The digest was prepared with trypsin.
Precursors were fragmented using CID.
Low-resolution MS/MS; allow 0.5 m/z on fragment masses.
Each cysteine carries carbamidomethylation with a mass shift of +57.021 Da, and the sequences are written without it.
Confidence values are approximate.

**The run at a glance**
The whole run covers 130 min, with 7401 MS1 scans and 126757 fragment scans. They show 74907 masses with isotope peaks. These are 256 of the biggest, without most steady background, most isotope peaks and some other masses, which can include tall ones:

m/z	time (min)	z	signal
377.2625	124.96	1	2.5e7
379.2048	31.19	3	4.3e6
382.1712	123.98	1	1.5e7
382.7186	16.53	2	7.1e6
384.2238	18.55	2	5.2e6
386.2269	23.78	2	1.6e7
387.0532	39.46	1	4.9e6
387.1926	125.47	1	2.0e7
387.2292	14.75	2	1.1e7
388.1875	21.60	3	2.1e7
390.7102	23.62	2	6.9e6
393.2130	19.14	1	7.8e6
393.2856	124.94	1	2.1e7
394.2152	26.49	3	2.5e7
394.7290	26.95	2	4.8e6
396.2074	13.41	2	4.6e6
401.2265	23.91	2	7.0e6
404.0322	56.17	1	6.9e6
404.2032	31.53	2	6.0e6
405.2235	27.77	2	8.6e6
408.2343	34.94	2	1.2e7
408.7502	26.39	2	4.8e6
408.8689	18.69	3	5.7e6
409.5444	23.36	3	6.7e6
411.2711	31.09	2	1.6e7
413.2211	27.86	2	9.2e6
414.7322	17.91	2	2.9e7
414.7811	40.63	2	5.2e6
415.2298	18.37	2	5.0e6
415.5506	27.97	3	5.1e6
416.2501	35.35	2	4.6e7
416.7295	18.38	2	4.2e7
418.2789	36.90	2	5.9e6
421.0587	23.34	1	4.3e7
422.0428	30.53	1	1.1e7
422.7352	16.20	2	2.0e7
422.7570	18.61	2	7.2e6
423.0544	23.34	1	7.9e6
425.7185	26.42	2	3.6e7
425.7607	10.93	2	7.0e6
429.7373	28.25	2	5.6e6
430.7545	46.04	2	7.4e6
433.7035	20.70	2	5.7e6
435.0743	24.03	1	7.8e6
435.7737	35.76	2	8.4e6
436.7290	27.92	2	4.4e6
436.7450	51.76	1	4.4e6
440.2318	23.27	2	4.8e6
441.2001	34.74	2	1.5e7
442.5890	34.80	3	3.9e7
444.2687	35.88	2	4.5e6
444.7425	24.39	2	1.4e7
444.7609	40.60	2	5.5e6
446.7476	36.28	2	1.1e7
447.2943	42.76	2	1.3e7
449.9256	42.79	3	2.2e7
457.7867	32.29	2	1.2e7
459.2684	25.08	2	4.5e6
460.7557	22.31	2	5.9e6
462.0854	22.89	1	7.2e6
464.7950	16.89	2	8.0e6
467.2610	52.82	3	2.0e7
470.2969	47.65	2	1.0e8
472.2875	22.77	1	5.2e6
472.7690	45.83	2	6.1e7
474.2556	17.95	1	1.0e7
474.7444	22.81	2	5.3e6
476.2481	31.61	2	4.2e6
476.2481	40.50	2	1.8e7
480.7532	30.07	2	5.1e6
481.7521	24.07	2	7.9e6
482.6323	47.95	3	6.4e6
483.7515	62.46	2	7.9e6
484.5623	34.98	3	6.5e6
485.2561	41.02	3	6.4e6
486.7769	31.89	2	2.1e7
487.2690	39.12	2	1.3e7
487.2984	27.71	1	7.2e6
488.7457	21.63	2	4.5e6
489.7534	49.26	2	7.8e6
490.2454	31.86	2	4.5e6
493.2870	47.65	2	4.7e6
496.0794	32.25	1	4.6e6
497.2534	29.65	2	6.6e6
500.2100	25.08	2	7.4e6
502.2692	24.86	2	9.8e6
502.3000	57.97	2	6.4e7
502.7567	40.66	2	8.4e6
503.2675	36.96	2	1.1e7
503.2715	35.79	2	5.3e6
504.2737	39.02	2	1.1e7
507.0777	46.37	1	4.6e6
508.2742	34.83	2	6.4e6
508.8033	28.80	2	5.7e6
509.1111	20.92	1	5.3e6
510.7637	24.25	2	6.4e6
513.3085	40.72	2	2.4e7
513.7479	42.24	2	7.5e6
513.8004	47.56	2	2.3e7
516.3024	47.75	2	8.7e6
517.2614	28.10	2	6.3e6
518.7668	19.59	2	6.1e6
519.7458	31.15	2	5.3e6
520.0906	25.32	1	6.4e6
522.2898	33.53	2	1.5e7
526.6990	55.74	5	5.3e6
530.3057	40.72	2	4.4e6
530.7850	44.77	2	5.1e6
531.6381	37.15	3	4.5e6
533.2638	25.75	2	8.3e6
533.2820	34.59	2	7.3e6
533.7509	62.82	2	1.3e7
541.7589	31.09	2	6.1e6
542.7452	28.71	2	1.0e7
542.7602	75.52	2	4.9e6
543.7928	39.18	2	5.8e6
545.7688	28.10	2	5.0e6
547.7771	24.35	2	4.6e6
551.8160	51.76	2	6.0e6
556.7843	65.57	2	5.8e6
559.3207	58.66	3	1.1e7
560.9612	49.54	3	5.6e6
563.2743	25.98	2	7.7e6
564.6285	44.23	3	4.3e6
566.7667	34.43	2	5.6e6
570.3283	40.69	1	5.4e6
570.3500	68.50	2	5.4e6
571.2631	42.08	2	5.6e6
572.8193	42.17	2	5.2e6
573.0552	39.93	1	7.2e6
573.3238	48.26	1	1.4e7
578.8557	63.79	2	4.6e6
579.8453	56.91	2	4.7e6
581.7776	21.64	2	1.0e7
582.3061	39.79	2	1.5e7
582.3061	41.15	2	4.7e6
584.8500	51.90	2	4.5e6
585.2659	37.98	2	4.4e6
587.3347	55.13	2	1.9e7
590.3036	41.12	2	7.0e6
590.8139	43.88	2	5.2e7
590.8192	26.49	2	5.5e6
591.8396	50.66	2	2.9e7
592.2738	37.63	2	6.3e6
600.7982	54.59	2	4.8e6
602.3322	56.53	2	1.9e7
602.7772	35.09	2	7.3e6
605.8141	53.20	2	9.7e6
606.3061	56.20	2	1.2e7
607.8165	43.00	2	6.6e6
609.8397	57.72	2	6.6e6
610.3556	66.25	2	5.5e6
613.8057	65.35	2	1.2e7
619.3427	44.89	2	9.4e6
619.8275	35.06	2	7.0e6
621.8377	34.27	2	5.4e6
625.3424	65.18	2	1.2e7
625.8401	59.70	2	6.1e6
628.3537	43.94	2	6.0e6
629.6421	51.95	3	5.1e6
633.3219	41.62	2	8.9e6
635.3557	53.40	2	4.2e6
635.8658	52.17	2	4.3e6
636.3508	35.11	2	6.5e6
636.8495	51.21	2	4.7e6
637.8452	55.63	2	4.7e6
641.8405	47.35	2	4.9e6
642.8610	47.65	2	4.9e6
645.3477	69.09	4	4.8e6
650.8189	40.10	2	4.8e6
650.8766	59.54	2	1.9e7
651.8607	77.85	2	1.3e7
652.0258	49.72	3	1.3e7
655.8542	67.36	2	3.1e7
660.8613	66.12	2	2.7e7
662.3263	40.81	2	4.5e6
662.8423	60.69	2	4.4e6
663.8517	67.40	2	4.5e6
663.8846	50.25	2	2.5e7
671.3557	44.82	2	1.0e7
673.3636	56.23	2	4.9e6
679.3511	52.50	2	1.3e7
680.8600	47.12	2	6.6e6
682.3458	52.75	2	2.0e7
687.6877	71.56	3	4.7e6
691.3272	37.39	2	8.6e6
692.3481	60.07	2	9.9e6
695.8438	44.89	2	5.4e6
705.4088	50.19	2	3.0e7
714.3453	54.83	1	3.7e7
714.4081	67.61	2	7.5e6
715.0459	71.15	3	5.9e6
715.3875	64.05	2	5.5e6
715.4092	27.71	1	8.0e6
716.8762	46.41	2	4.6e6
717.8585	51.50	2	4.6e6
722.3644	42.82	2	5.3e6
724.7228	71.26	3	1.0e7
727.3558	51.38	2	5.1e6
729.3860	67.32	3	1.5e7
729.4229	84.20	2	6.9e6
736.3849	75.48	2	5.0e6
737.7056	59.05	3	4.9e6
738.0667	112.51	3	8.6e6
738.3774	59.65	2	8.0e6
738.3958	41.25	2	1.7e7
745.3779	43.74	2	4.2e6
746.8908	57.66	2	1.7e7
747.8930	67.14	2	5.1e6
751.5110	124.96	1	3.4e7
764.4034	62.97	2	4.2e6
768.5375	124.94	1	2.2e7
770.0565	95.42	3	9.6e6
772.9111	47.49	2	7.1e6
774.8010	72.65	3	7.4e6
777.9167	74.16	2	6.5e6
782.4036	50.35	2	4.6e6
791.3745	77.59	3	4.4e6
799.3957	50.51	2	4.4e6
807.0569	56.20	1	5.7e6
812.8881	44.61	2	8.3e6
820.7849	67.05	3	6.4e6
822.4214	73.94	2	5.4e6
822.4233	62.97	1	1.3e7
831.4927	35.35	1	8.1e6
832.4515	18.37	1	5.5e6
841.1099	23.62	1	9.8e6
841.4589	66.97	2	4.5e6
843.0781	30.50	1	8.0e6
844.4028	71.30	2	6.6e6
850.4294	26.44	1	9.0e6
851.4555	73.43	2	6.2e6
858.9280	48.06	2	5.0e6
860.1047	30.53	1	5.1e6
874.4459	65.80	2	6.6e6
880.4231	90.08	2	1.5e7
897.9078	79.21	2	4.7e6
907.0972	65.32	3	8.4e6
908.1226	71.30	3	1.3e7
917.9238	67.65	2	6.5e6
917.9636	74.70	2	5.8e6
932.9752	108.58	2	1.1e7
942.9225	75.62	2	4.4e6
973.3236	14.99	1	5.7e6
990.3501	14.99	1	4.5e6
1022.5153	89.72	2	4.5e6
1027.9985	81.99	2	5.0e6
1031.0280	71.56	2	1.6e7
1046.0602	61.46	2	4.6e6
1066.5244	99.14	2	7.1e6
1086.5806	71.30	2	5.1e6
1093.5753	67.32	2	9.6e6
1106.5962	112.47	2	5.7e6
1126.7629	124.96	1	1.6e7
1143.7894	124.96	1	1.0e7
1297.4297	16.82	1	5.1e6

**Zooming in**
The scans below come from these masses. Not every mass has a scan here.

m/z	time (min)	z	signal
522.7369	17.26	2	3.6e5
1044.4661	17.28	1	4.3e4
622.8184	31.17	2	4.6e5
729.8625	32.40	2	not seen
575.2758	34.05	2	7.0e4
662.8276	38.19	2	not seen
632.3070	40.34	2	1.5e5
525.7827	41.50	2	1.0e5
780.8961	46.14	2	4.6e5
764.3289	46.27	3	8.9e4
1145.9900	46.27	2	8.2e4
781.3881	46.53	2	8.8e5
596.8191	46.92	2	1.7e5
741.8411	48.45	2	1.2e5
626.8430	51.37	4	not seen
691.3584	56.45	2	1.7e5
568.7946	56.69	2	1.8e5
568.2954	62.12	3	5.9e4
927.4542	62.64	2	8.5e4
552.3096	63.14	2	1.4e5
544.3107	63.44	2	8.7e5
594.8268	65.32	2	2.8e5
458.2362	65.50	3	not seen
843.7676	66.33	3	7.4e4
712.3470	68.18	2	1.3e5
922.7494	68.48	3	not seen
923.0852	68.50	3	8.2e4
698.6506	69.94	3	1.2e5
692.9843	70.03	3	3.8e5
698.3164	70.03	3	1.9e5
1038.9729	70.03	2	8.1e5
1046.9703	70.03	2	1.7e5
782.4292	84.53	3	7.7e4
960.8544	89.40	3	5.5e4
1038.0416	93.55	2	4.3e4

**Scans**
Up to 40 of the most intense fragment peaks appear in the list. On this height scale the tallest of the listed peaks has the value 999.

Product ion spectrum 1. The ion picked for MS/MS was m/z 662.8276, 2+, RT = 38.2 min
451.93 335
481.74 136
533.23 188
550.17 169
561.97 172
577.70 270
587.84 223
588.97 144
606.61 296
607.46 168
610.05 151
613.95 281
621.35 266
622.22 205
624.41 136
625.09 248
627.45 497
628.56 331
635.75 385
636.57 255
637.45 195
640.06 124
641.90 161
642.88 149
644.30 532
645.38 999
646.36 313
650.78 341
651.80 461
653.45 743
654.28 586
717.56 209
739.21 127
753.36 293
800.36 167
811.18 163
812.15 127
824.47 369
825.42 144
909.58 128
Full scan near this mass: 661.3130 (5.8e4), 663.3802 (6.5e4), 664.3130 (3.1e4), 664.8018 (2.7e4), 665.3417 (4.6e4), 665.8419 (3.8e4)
Candidate sequences:
1) SDQGIAGYSTAVR, probability 55%
2) another sequence or form, probability 45%
Assignments: 533.23 is y5; 561.97 is y11^2; 753.36 is y7; 824.47 is y8; 825.42 is y8 iso1

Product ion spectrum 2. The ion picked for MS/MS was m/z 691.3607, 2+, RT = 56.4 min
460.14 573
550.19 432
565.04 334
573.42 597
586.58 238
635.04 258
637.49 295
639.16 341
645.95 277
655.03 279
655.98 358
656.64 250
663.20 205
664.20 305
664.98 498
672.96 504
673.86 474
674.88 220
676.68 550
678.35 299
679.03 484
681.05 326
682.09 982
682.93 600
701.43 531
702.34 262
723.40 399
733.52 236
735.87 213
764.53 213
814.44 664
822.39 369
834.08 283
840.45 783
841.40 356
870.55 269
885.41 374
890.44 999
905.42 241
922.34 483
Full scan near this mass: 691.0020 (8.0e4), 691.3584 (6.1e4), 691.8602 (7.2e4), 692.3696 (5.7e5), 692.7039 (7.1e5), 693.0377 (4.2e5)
Candidate sequences:
1) EGFYALQLGAGQK, probability 90%
Assignments: 460.14 is y5; 573.42 is y6; 663.20 is b6-H2O; 682.09 is precursor-H2O^2; 701.43 is y7; 702.34 is y7 iso1; 814.44 is y8; 885.41 is y9; 905.42 is b8-NH3; 922.34 is b8

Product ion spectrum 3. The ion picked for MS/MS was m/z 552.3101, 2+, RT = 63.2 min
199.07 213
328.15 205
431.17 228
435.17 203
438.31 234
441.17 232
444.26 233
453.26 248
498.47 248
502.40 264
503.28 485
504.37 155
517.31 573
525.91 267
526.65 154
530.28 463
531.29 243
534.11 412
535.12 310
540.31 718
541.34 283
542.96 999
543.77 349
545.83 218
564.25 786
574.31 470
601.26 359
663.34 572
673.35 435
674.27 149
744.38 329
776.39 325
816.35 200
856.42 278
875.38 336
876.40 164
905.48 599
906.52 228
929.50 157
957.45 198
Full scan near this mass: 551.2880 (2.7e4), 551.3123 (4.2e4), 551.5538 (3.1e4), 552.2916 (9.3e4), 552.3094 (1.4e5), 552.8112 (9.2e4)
Candidate sequences:
1) VVELVEM(+15.99)LR, probability 99%
Assignments: 199.07 is b2; 328.15 is b3; 435.17 is y3; 441.17 is b4; 444.26 is y7-H2O^2; 453.26 is y7^2; 503.28 is y8^2; 540.31 is b5; 541.34 is b5 iso1; 542.96 is precursor-H2O^2; 564.25 is y4; 663.34 is y5; 776.39 is y6; 816.35 is b7; 905.48 is y7; 906.52 is y7 iso1; 929.50 is b8

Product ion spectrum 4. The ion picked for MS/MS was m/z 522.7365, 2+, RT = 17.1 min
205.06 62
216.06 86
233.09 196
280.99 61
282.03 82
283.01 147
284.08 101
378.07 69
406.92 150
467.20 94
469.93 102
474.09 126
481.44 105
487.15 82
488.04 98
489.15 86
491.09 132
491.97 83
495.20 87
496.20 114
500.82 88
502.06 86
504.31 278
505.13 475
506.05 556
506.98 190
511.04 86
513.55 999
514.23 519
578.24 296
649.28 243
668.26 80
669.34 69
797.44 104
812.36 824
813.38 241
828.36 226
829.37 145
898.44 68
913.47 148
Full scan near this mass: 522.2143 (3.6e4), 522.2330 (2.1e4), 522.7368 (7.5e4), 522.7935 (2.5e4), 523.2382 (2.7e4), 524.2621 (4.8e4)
Candidate sequences:
1) MTYASTNEK, probability 99%
Assignments: 205.06 is a2; 233.09 is b2; 378.07 is b3-H2O; 406.92 is y7^2; 467.20 is b4; 491.09 is y4; 513.55 is precursor-H2O^2; 578.24 is y5; 649.28 is y6; 812.36 is y7; 813.38 is y7 iso1; 898.44 is b8; 913.47 is y8

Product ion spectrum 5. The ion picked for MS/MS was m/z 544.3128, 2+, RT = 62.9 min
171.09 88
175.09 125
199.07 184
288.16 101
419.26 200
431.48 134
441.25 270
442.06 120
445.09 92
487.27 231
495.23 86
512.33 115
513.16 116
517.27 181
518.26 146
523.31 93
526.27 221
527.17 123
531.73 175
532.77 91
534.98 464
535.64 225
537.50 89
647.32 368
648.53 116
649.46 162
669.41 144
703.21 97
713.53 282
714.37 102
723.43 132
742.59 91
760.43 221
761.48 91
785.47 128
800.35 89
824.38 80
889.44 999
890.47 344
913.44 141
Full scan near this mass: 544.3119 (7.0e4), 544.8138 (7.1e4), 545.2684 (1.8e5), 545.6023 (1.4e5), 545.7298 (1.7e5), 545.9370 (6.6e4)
Relative to scan 3, the neutral mass is about 15.99 Da lighter. Shared peaks include that scan's b2 and b4. Shifted by that mass: that scan's b7 to 800.35, b8 to 913.44, y3 to 419.26, y5 to 647.32, y6 to 760.43.
Candidate sequences:
1) VVELVEMLR, probability 99%
Assignments: 171.09 is a2; 175.09 is y1; 199.07 is b2; 288.16 is y2; 419.26 is y3; 441.25 is b4; 512.33 is a5; 534.98 is precursor-H2O^2; 647.32 is y5; 669.41 is b6; 760.43 is y6; 761.48 is y6 iso1; 800.35 is b7; 889.44 is y7; 890.47 is y7 iso1; 913.44 is b8

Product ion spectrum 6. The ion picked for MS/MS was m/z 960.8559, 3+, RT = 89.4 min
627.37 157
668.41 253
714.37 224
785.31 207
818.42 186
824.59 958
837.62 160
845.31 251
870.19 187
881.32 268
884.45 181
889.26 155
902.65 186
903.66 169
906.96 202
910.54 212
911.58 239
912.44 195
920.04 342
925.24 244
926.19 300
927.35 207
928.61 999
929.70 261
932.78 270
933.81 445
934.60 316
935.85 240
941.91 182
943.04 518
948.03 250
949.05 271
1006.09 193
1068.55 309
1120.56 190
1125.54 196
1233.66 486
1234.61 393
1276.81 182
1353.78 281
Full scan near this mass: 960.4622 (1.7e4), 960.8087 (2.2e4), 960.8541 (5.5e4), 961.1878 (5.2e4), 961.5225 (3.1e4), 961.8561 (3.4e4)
Candidate sequences:
1) TVQPFSPLSYLPAGSPLGPSVASPELIR, probability 90%
Assignments: 627.37 is y5; 668.41 is y13^2; 714.37 is y6; 785.31 is y7; 824.59 is y17^2; 881.32 is y18^2; 884.45 is y8; 906.96 is b18^2; 1006.09 is y20^2; 1068.55 is y10; 1120.56 is b10; 1125.54 is y11; 1233.66 is b11; 1234.61 is b11 iso1; 1276.81 is y25^2; 1353.78 is b27^2

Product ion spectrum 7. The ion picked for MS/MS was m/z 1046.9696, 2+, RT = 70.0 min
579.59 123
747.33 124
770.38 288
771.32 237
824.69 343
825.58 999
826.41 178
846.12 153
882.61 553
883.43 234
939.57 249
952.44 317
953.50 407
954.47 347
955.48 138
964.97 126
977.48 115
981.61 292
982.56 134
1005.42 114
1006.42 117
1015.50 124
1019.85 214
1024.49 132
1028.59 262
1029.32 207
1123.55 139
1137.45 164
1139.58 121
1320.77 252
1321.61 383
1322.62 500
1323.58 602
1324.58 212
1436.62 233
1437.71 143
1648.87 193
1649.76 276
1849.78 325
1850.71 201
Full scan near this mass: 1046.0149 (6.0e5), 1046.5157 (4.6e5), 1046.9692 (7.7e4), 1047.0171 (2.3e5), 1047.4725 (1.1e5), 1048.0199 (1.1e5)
Candidate sequences:
1) VENQDAIDACMVGM(+15.99)LADPK, probability 85%
2) another sequence or form, probability 15%
Assignments: 747.33 is y7; 770.38 is b7; 977.48 is y9; 1137.45 is y10; 1323.58 is y12; 1324.58 is y12 iso1; 1436.62 is y13; 1437.71 is y13 iso1; 1849.78 is b17; 1850.71 is b17 iso1

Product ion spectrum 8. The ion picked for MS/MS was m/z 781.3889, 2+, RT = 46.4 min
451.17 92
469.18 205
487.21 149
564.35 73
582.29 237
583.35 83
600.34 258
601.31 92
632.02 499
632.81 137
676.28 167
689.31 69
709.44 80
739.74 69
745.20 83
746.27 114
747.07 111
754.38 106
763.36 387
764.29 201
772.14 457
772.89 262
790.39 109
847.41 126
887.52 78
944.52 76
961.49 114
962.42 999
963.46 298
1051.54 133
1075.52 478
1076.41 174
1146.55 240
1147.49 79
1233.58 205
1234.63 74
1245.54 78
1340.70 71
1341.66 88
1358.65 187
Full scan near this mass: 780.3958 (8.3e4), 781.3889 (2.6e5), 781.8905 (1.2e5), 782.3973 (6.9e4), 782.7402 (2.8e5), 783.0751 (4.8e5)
Candidate sequences:
1) GSALSALN(+0.98)GTNEEIGK, probability 99%
Assignments: 469.18 is b6-H2O; 487.21 is b6; 582.29 is b7-H2O; 583.35 is b7-H2O iso1; 600.34 is b7; 601.31 is b7 iso1; 689.31 is y6; 709.44 is y14^2; 754.38 is b9-H2O; 772.14 is precursor-H2O^2; 790.39 is y7; 847.41 is y8; 944.52 is y9-H2O; 962.42 is y9; 963.46 is y9 iso1; 1075.52 is y10; 1076.41 is y10 iso1; 1146.55 is y11; 1147.49 is y11 iso1; 1233.58 is y12; 1234.63 is y12 iso1; 1245.54 is b13; 1340.70 is b14-H2O; 1341.66 is b14-NH3; 1358.65 is b14

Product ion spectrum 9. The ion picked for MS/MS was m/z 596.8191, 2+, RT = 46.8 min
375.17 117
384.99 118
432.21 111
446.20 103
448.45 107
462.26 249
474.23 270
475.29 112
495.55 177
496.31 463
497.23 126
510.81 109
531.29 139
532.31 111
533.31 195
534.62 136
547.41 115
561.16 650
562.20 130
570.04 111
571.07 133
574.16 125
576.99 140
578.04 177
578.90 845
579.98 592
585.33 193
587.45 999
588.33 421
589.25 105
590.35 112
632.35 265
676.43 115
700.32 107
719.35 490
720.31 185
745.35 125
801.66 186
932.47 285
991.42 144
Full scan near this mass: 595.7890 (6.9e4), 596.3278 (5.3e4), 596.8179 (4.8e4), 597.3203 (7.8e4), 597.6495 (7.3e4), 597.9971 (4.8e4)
Candidate sequences:
1) LFNVSTVDAAR, probability 95%
Assignments: 375.17 is b3; 432.21 is y4; 446.20 is a4; 474.23 is b4; 475.29 is b4 iso1; 531.29 is y5; 533.31 is a5; 561.16 is b5; 562.20 is b5 iso1; 587.45 is precursor-H2O^2; 632.35 is y6; 719.35 is y7; 720.31 is y7 iso1; 932.47 is y9

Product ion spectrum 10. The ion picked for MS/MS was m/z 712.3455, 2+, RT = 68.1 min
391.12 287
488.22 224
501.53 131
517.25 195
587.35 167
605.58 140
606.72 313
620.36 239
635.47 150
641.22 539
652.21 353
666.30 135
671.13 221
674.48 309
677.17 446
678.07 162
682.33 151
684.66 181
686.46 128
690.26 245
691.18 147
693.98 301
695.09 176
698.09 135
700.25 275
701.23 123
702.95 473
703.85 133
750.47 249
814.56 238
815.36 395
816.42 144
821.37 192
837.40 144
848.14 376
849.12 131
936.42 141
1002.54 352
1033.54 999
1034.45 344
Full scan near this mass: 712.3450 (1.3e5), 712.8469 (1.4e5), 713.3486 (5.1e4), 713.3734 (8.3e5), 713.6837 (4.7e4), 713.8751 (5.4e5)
Candidate sequences:
1) AGFDPDAYVAELR, probability 99%
Assignments: 391.12 is b4; 488.22 is b5 or y4; 517.25 is y9^2; 587.35 is y5; 677.17 is y12^2; 750.47 is y6; 821.37 is y7; 837.40 is b8; 936.42 is b9 or y8; 1033.54 is y9; 1034.45 is y9 iso1

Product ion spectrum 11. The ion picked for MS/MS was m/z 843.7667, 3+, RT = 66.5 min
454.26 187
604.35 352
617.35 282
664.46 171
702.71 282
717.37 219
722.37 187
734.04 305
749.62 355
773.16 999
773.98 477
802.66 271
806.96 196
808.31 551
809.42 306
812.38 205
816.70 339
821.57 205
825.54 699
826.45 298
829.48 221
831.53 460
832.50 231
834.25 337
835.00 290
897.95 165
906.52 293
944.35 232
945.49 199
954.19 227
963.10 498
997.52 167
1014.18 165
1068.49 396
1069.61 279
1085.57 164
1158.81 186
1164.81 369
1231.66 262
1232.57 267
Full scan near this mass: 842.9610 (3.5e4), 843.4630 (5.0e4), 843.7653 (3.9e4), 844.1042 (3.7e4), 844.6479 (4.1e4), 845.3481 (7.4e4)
Candidate sequences:
1) SIDGGAAAGFPEKPEEAALIGLETGK selected as M+1, probability 60%
2) another sequence or form, probability 40%
Assignments: 604.35 is y6; 664.46 is y13^2; 717.37 is y7; 829.48 is b10-H2O; 944.35 is b11; 954.19 is b20-H2O^2; 963.10 is b20^2; 1164.81 is y24^2

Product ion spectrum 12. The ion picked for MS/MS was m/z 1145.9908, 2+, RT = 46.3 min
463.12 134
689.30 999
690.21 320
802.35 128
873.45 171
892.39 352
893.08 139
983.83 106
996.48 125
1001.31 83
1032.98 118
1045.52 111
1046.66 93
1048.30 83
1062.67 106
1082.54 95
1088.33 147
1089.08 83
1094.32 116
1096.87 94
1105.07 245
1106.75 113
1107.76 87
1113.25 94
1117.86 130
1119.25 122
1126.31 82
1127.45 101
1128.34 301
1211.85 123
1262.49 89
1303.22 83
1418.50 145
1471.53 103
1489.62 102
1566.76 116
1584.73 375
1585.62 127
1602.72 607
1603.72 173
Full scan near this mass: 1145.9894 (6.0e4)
Candidate sequences:
1) SLAATAADGDDEEGDALPEGACR, probability 90%
Assignments: 463.12 is y4; 689.30 is y6; 690.21 is y6 iso1; 802.35 is y7; 873.45 is y8 or b10; 1045.52 is y10; 1046.66 is y10 iso1; 1418.50 is y13 or b15; 1471.53 is b16-H2O; 1489.62 is b16; 1584.73 is b17-H2O; 1585.62 is b17-H2O iso1; 1602.72 is b17; 1603.72 is b17 iso1

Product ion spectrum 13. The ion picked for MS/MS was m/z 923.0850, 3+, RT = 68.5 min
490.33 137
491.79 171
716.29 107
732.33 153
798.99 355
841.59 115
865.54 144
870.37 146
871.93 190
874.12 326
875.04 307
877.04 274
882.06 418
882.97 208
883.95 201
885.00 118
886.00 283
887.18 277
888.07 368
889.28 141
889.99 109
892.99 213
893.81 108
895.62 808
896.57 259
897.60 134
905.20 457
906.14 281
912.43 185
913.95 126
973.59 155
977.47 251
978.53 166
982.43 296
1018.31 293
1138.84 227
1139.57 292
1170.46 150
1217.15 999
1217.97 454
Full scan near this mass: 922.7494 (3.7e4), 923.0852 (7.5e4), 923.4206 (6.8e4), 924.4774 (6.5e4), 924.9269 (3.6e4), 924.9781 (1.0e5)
Candidate sequences:
1) RYCDILGVGYGDNLDCYNQRPFA selected as M+1, probability 90%
Assignments: 490.33 is y4; 732.33 is y6; 798.99 is b14^2; 895.62 is y15^2 or y7; 973.59 is y17^2; 977.47 is b8; 978.53 is b8 iso1; 1018.31 is b17^2; 1138.84 is b19^2; 1170.46 is y9; 1217.15 is b20^2

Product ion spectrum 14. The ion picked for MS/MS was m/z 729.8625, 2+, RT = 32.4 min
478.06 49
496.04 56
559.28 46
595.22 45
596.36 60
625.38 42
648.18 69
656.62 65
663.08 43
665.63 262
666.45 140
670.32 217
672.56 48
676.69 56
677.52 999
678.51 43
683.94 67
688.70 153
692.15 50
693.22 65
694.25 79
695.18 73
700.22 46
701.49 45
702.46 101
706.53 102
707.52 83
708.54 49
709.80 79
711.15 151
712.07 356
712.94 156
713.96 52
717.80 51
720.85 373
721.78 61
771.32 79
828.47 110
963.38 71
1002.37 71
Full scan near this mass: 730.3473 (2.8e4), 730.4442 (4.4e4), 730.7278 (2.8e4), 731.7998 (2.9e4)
Candidate sequences:
1) AGPSGSSSGTPGVELR, probability 90%
Assignments: 665.63 is y14^2; 670.32 is y6; 720.85 is precursor-H2O^2; 828.47 is y8; 1002.37 is y10

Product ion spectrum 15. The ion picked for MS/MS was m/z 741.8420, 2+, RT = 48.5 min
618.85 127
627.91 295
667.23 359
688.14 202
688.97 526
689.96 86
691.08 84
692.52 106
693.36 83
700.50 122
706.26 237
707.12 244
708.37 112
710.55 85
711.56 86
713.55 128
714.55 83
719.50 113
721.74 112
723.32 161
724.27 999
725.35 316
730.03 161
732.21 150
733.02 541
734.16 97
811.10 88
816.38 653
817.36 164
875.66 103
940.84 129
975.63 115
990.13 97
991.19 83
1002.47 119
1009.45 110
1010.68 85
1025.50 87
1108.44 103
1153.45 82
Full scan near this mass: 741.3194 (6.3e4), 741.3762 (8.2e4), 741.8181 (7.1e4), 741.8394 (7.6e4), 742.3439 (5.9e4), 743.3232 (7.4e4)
Candidate sequences:
1) DLTGSCDPYVEVK, probability 90%
Assignments: 627.91 is y11^2; 733.02 is precursor-H2O^2; 1009.45 is y8 or b9; 1108.44 is b10; 1153.45 is y10

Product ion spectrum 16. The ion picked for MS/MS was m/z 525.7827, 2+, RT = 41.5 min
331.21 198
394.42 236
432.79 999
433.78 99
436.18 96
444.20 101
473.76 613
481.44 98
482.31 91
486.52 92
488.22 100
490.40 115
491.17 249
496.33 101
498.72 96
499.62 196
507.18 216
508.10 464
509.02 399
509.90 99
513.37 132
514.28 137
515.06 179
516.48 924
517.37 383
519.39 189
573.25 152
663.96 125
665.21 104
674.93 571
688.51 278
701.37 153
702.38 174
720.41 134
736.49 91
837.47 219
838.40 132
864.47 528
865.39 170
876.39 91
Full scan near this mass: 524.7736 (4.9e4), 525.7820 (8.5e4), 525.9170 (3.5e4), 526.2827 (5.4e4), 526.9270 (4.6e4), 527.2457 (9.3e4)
Candidate sequences:
1) SVYQELGVR, probability 99%
Assignments: 331.21 is y3; 432.79 is y7^2; 444.20 is y4; 516.48 is precursor-H2O^2; 573.25 is y5; 701.37 is y6; 702.38 is b6-H2O; 720.41 is b6; 864.47 is y7; 865.39 is y7 iso1; 876.39 is b8

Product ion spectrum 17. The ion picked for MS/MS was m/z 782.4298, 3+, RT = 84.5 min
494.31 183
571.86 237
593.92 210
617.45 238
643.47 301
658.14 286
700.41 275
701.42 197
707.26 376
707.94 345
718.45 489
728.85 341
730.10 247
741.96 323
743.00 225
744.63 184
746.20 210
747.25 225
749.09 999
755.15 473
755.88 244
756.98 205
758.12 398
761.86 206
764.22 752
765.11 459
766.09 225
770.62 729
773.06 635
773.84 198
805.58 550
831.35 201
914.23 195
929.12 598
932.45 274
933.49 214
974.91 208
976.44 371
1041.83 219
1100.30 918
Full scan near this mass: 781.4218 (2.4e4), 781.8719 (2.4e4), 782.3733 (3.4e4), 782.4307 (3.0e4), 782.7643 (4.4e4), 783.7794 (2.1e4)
Candidate sequences:
1) LPFITQFEPIQVTLQTDQVK, probability 90%
Assignments: 593.92 is b10^2; 658.14 is b11^2; 700.41 is b6; 707.26 is b12^2; 718.45 is y6; 758.12 is b13^2; 805.58 is b14-H2O^2; 831.35 is y7; 929.12 is b16^2; 932.45 is y8; 976.44 is b8; 1100.30 is b19^2

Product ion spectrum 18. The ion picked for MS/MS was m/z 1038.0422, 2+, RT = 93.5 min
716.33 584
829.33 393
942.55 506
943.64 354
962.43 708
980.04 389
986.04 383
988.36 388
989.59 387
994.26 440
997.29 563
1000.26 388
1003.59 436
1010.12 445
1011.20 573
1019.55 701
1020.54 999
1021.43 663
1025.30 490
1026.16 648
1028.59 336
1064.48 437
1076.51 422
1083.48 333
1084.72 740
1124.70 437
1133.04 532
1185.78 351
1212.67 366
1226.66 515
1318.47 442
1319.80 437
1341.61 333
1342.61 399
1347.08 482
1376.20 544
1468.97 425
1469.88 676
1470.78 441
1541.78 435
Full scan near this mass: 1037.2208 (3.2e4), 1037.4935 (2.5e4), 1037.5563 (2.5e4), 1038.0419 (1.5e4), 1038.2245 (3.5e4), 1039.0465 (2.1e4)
Candidate sequences:
1) LGVYTAQDYTDIVEFLVK selected as M+1, probability 65%
2) another sequence or form, probability 35%
Assignments: 962.43 is y8; 1028.59 is precursor-H2O^2; 1226.66 is y10; 1341.61 is y11; 1469.88 is y12; 1470.78 is y12 iso1

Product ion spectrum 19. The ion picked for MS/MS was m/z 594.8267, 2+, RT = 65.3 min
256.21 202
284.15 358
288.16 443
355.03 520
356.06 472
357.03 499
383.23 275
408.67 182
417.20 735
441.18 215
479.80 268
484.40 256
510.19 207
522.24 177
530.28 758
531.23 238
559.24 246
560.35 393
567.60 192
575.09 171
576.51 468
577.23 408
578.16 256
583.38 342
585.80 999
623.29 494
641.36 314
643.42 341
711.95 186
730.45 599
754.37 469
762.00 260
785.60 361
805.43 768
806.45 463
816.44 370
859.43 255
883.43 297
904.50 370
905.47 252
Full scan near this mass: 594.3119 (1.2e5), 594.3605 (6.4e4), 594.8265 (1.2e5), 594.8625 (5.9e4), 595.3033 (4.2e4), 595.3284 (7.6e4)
Candidate sequences:
1) ETVESLLELR, probability 99%
Assignments: 288.16 is y2; 417.20 is y3; 441.18 is b4-H2O; 479.80 is y8^2; 530.28 is y4; 531.23 is y4 iso1; 585.80 is precursor-H2O^2; 643.42 is y5; 730.45 is y6; 754.37 is b7-H2O; 859.43 is y7; 883.43 is b8-H2O

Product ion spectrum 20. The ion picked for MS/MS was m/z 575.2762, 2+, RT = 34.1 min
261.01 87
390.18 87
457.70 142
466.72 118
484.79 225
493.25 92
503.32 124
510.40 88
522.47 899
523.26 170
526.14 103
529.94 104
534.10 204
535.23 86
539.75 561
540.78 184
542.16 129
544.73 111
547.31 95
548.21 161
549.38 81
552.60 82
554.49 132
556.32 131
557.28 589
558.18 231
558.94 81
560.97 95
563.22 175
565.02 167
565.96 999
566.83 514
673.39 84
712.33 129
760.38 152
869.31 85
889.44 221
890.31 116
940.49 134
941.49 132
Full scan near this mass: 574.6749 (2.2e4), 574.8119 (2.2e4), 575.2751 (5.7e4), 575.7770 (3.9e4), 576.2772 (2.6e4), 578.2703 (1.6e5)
Candidate sequences:
1) MEESGILNEK, probability 99%
Assignments: 261.01 is b2; 390.18 is y3 or b3; 503.32 is y4; 534.10 is b5; 535.23 is b5 iso1; 565.96 is precursor-H2O^2; 673.39 is y6; 760.38 is y7 or b7; 889.44 is y8; 890.31 is y8 iso1

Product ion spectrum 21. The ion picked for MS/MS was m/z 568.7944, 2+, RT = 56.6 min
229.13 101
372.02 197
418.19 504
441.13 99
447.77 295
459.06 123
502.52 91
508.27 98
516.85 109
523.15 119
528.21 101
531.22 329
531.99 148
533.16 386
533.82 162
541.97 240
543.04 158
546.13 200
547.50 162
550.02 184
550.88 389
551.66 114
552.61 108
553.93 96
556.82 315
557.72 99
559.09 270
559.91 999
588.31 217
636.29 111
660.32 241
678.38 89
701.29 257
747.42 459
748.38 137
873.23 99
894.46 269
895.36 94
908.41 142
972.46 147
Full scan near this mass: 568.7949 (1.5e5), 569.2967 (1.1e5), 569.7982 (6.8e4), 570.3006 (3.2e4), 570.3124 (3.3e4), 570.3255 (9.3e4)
Candidate sequences:
1) ELFSELGDVK, probability 95%
Assignments: 229.13 is y2-NH3; 418.19 is y4; 447.77 is y8^2; 531.22 is y5; 559.91 is precursor-H2O^2; 588.31 is b5-H2O; 660.32 is y6; 701.29 is b6-H2O; 747.42 is y7; 748.38 is y7 iso1; 894.46 is y8; 895.36 is y8 iso1; 972.46 is b9-H2O

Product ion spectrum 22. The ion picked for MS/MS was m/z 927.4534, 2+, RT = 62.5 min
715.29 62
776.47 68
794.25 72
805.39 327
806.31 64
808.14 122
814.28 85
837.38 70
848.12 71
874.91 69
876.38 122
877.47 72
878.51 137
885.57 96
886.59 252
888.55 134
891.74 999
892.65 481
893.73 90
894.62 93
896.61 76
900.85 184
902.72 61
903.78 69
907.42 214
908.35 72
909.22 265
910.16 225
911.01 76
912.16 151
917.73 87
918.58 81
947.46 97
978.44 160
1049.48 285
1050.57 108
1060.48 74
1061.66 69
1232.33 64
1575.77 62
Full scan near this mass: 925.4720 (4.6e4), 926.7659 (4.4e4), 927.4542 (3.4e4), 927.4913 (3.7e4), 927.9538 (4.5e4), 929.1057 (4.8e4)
Candidate sequences:
1) GHNDVVTAIAAPIDNSPY, probability 90%
Assignments: 776.47 is b8-H2O; 794.25 is b8; 805.39 is y7; 806.31 is y7 iso1; 876.38 is y8; 877.47 is y8 iso1; 907.42 is b9; 908.35 is b9 iso1; 947.46 is y9; 978.44 is b10; 1049.48 is b11; 1050.57 is b11 iso1; 1060.48 is y10; 1575.77 is b16

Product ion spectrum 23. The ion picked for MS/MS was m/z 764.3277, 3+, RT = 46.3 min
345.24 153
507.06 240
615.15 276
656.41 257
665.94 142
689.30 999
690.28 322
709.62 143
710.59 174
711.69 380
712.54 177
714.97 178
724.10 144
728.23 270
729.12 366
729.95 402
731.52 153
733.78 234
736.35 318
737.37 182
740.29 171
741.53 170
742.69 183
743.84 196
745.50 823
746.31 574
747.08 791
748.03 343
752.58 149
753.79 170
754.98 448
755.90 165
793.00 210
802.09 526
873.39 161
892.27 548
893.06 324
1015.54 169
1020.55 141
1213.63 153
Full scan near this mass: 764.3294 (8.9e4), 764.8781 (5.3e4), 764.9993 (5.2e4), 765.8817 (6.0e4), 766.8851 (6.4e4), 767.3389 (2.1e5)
Candidate sequences:
1) SLAATAADGDDEEGDALPEGACR, probability 60%
2) another sequence or form, probability 40%
Assignments: 345.24 is y6^2; 689.30 is y6; 690.28 is y6 iso1; 709.62 is y13^2 or b15^2; 736.35 is b16-H2O^2; 740.29 is b9-H2O; 745.50 is b16^2; 793.00 is b17-H2O^2; 802.09 is b17^2; 873.39 is y8 or b10

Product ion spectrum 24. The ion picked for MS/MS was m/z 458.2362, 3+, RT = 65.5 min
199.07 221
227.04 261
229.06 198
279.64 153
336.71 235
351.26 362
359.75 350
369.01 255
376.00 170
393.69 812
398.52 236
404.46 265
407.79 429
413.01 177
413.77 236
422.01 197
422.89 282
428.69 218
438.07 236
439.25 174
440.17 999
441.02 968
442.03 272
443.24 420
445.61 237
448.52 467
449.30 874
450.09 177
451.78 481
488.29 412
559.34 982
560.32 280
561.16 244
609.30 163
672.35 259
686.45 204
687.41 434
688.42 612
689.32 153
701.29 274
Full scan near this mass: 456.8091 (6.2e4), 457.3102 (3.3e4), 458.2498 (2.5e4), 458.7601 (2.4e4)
Candidate sequences:
1) SMHMVDIADLIK, probability 90%
Assignments: 336.71 is y6^2; 351.26 is b6^2; 407.79 is b7^2; 443.24 is b8^2; 488.29 is y4; 559.34 is y5; 560.32 is y5 iso1; 672.35 is y6; 701.29 is b6

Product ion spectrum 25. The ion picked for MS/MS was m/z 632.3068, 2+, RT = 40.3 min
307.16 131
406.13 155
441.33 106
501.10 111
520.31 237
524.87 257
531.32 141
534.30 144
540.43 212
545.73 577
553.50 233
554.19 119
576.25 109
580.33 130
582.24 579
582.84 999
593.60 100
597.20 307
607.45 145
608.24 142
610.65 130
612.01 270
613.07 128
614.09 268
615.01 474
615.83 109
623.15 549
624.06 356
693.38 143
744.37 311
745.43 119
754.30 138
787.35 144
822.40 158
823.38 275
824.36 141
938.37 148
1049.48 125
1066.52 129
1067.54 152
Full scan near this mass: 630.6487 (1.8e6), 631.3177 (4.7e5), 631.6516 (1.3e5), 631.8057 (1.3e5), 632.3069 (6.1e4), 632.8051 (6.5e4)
Candidate sequences:
1) VPQMCQIVCK selected as M+1, probability 99%
Assignments: 307.16 is y2 or b3-H2O; 406.13 is y3; 582.24 is y9^2; 623.15 is precursor-H2O^2; 744.37 is b6; 745.43 is b6 iso1; 938.37 is y7; 1049.48 is y8-NH3; 1066.52 is y8

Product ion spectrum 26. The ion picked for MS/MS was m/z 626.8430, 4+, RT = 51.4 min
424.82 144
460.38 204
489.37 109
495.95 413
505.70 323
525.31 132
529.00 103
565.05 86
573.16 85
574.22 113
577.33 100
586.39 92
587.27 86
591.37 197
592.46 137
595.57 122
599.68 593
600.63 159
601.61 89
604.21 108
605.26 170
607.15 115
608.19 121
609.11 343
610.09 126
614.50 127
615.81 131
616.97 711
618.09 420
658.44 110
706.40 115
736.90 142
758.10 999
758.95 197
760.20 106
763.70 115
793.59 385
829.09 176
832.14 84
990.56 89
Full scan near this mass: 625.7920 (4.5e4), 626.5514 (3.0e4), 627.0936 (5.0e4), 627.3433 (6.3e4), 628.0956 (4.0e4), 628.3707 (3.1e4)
Candidate sequences:
1) KPAAVAPAAAAAPDLGGKPGVFDGLDK, probability 90%
Assignments: 424.82 is b10^2; 460.38 is b11^2; 495.95 is b12^2; 505.70 is y15^3; 658.44 is b15^2; 706.40 is b8; 736.90 is y24^3; 758.10 is y15^2; 793.59 is y16^2 or y7; 829.09 is y17^2; 990.56 is b12

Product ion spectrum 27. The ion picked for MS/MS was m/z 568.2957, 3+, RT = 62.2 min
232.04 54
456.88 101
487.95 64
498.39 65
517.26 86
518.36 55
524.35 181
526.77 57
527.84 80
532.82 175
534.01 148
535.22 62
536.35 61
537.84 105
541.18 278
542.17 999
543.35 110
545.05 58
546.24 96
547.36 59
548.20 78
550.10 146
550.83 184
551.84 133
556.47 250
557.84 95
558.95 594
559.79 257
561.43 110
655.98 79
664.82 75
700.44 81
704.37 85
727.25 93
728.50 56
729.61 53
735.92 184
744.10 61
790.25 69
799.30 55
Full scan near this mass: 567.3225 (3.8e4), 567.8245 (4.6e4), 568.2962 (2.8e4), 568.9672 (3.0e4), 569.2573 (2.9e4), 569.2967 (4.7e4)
Candidate sequences:
1) QSSALLQALQQCAAGR selected as M+1, probability 90%
Assignments: 232.04 is y2; 456.88 is b9^2; 487.95 is y9^2; 517.26 is y5-NH3; 728.50 is b7; 735.92 is b14^2; 744.10 is y14^2; 790.25 is y7; 799.30 is b8

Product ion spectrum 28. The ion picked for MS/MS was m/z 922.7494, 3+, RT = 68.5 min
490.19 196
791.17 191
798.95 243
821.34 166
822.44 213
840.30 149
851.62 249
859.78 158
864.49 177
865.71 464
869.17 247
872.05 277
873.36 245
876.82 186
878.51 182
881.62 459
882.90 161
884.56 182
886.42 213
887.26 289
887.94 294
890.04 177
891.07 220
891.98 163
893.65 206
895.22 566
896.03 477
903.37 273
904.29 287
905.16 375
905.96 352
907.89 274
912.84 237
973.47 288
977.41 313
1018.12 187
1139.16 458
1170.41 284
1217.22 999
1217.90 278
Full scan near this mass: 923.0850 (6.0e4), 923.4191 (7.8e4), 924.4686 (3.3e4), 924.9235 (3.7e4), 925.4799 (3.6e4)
Candidate sequences:
1) RYCDILGVGYGDNLDCYNQRPFA, probability 90%
Assignments: 490.19 is y4; 798.95 is b14^2; 821.34 is b6; 886.42 is y15-H2O^2; 895.22 is y7 or y15^2; 973.47 is y17^2; 977.41 is b8; 1018.12 is b17^2; 1139.16 is b19^2; 1170.41 is y9; 1217.22 is b20^2

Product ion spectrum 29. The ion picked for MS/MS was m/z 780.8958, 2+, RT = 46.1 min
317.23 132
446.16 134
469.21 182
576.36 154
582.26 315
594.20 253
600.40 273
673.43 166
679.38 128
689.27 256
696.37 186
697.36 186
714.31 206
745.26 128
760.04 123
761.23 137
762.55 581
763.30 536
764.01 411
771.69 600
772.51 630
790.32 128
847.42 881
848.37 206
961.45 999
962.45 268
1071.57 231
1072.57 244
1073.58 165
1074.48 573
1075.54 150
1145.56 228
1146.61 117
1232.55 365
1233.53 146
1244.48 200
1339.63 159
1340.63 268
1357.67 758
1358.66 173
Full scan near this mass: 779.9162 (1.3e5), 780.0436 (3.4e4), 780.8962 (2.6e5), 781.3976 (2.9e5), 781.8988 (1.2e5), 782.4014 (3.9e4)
Against scan 8, the neutral mass is about 0.99 Da lighter. The peaks in common include scan 8's b7, y6, y7 and y8.
Candidate sequences:
1) GSALSALNGTNEEIGK, probability 99%
Assignments: 317.23 is y3; 446.16 is y4; 469.21 is b6-H2O; 582.26 is b7-H2O; 600.40 is b7; 673.43 is y13^2; 689.27 is y6; 696.37 is b8-H2O; 714.31 is b8; 771.69 is precursor-H2O^2; 790.32 is y7; 847.42 is y8; 848.37 is y8 iso1; 961.45 is y9; 962.45 is y9 iso1; 1074.48 is y10; 1075.54 is y10 iso1; 1145.56 is y11; 1146.61 is y11 iso1; 1232.55 is y12; 1233.53 is y12 iso1; 1244.48 is b13; 1339.63 is b14-H2O; 1340.63 is b14-NH3; 1357.67 is b14; 1358.66 is b14 iso1

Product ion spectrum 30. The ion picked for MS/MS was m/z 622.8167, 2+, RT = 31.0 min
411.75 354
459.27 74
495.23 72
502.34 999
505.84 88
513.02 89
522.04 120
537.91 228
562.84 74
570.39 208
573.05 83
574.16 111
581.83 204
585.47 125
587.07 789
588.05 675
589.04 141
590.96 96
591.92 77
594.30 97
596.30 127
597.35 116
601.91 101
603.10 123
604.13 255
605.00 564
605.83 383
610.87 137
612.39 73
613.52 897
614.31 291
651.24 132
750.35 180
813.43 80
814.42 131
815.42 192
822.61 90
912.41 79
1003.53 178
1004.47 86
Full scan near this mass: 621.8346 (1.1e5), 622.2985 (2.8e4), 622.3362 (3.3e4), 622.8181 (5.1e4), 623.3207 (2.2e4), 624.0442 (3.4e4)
Candidate sequences:
1) IGAPGVVSQECK, probability 90%
Assignments: 495.23 is b6; 502.34 is y9^2; 537.91 is y10^2; 594.30 is b7; 613.52 is precursor-H2O^2; 651.24 is y5; 750.35 is y6; 1003.53 is y9; 1004.47 is y9 iso1

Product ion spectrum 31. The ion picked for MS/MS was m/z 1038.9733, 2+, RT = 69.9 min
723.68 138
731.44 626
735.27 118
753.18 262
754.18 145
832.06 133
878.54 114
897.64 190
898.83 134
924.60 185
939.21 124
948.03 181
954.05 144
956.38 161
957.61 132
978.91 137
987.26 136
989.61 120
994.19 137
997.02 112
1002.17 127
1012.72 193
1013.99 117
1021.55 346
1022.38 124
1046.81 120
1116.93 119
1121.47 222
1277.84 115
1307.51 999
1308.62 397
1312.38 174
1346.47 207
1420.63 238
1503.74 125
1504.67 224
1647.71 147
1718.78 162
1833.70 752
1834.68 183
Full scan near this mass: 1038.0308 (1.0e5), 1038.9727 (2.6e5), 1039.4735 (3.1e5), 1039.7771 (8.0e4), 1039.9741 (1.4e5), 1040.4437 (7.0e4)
Against scan 7, this peptide measures about 15.99 Da lighter. Moved by the same mass: that scan's b17 to 1833.70, y7 to 731.44, y10 to 1121.47, y12 to 1307.51, y13 to 1420.63.
Candidate sequences:
1) VENQDAIDACMVGMLADPK, probability 99%
Assignments: 731.44 is y7; 753.18 is b7-NH3; 754.18 is b7-NH3 iso1; 956.38 is b9; 989.61 is y18^2; 1121.47 is y10; 1307.51 is y12; 1308.62 is y12 iso1; 1346.47 is b12; 1420.63 is y13; 1647.71 is b15; 1718.78 is b16; 1833.70 is b17; 1834.68 is b17 iso1

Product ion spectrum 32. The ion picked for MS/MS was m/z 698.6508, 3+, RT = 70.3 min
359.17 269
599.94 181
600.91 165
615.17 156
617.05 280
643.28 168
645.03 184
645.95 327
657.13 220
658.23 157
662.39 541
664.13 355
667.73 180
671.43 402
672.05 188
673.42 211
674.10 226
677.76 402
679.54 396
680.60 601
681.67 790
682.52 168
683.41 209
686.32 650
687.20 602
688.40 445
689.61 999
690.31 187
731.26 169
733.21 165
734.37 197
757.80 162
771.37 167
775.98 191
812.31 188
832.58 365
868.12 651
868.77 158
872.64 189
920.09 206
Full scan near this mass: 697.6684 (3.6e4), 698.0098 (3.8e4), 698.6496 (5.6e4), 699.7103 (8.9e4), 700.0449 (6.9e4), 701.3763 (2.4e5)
Candidate sequences:
1) VENQDAIDACM(+15.99)VGMLADPK selected as M+1, probability 75%
2) VENQDAIDACMVGM(+15.99)LADPK selected as M+1, probability 5%
3) another sequence or form, probability 20%
Assignments for the first candidate: 359.17 is y3; 657.13 is b6; 662.39 is y12^2; 674.10 is y6; 681.67 is b12^2; 731.26 is y7; 775.98 is b14^2; 812.31 is y8-H2O or y15^2; 832.58 is b15^2; 868.12 is b16^2

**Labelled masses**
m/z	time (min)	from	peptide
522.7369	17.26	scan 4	MTYASTNEK
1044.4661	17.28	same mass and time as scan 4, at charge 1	MTYASTNEK
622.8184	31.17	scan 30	IGAPGVVSQECK
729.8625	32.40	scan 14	AGPSGSSSGTPGVELR
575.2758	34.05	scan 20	MEESGILNEK
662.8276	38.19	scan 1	SDQGIAGYSTAVR (uncertain)
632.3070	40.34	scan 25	VPQMCQIVCK selected as M+1
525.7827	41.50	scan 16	SVYQELGVR
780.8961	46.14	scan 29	GSALSALNGTNEEIGK
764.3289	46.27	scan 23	SLAATAADGDDEEGDALPEGACR (uncertain)
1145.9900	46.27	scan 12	SLAATAADGDDEEGDALPEGACR
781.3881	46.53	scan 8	GSALSALN(+0.98)GTNEEIGK
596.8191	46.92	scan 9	LFNVSTVDAAR
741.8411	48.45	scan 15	DLTGSCDPYVEVK
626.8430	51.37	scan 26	KPAAVAPAAAAAPDLGGKPGVFDGLDK
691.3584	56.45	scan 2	EGFYALQLGAGQK
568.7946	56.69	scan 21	ELFSELGDVK
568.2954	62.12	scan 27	QSSALLQALQQCAAGR selected as M+1
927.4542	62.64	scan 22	GHNDVVTAIAAPIDNSPY
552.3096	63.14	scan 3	VVELVEM(+15.99)LR
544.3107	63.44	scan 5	VVELVEMLR
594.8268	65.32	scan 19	ETVESLLELR
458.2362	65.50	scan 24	SMHMVDIADLIK
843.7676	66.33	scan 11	SIDGGAAAGFPEKPEEAALIGLETGK selected as M+1 (uncertain)
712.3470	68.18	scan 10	AGFDPDAYVAELR
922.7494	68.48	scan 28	RYCDILGVGYGDNLDCYNQRPFA
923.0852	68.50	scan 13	RYCDILGVGYGDNLDCYNQRPFA selected as M+1
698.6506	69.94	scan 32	VENQDAIDACM(+15.99)VGMLADPK selected as M+1 (site uncertain)
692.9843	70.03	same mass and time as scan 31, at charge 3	VENQDAIDACMVGMLADPK
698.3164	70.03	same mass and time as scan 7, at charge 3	VENQDAIDACMVGM(+15.99)LADPK
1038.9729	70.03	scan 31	VENQDAIDACMVGMLADPK
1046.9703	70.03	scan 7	VENQDAIDACMVGM(+15.99)LADPK
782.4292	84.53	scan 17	LPFITQFEPIQVTLQTDQVK
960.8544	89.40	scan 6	TVQPFSPLSYLPAGSPLGPSVASPELIR
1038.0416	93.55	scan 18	LGVYTAQDYTDIVEFLVK selected as M+1 (uncertain)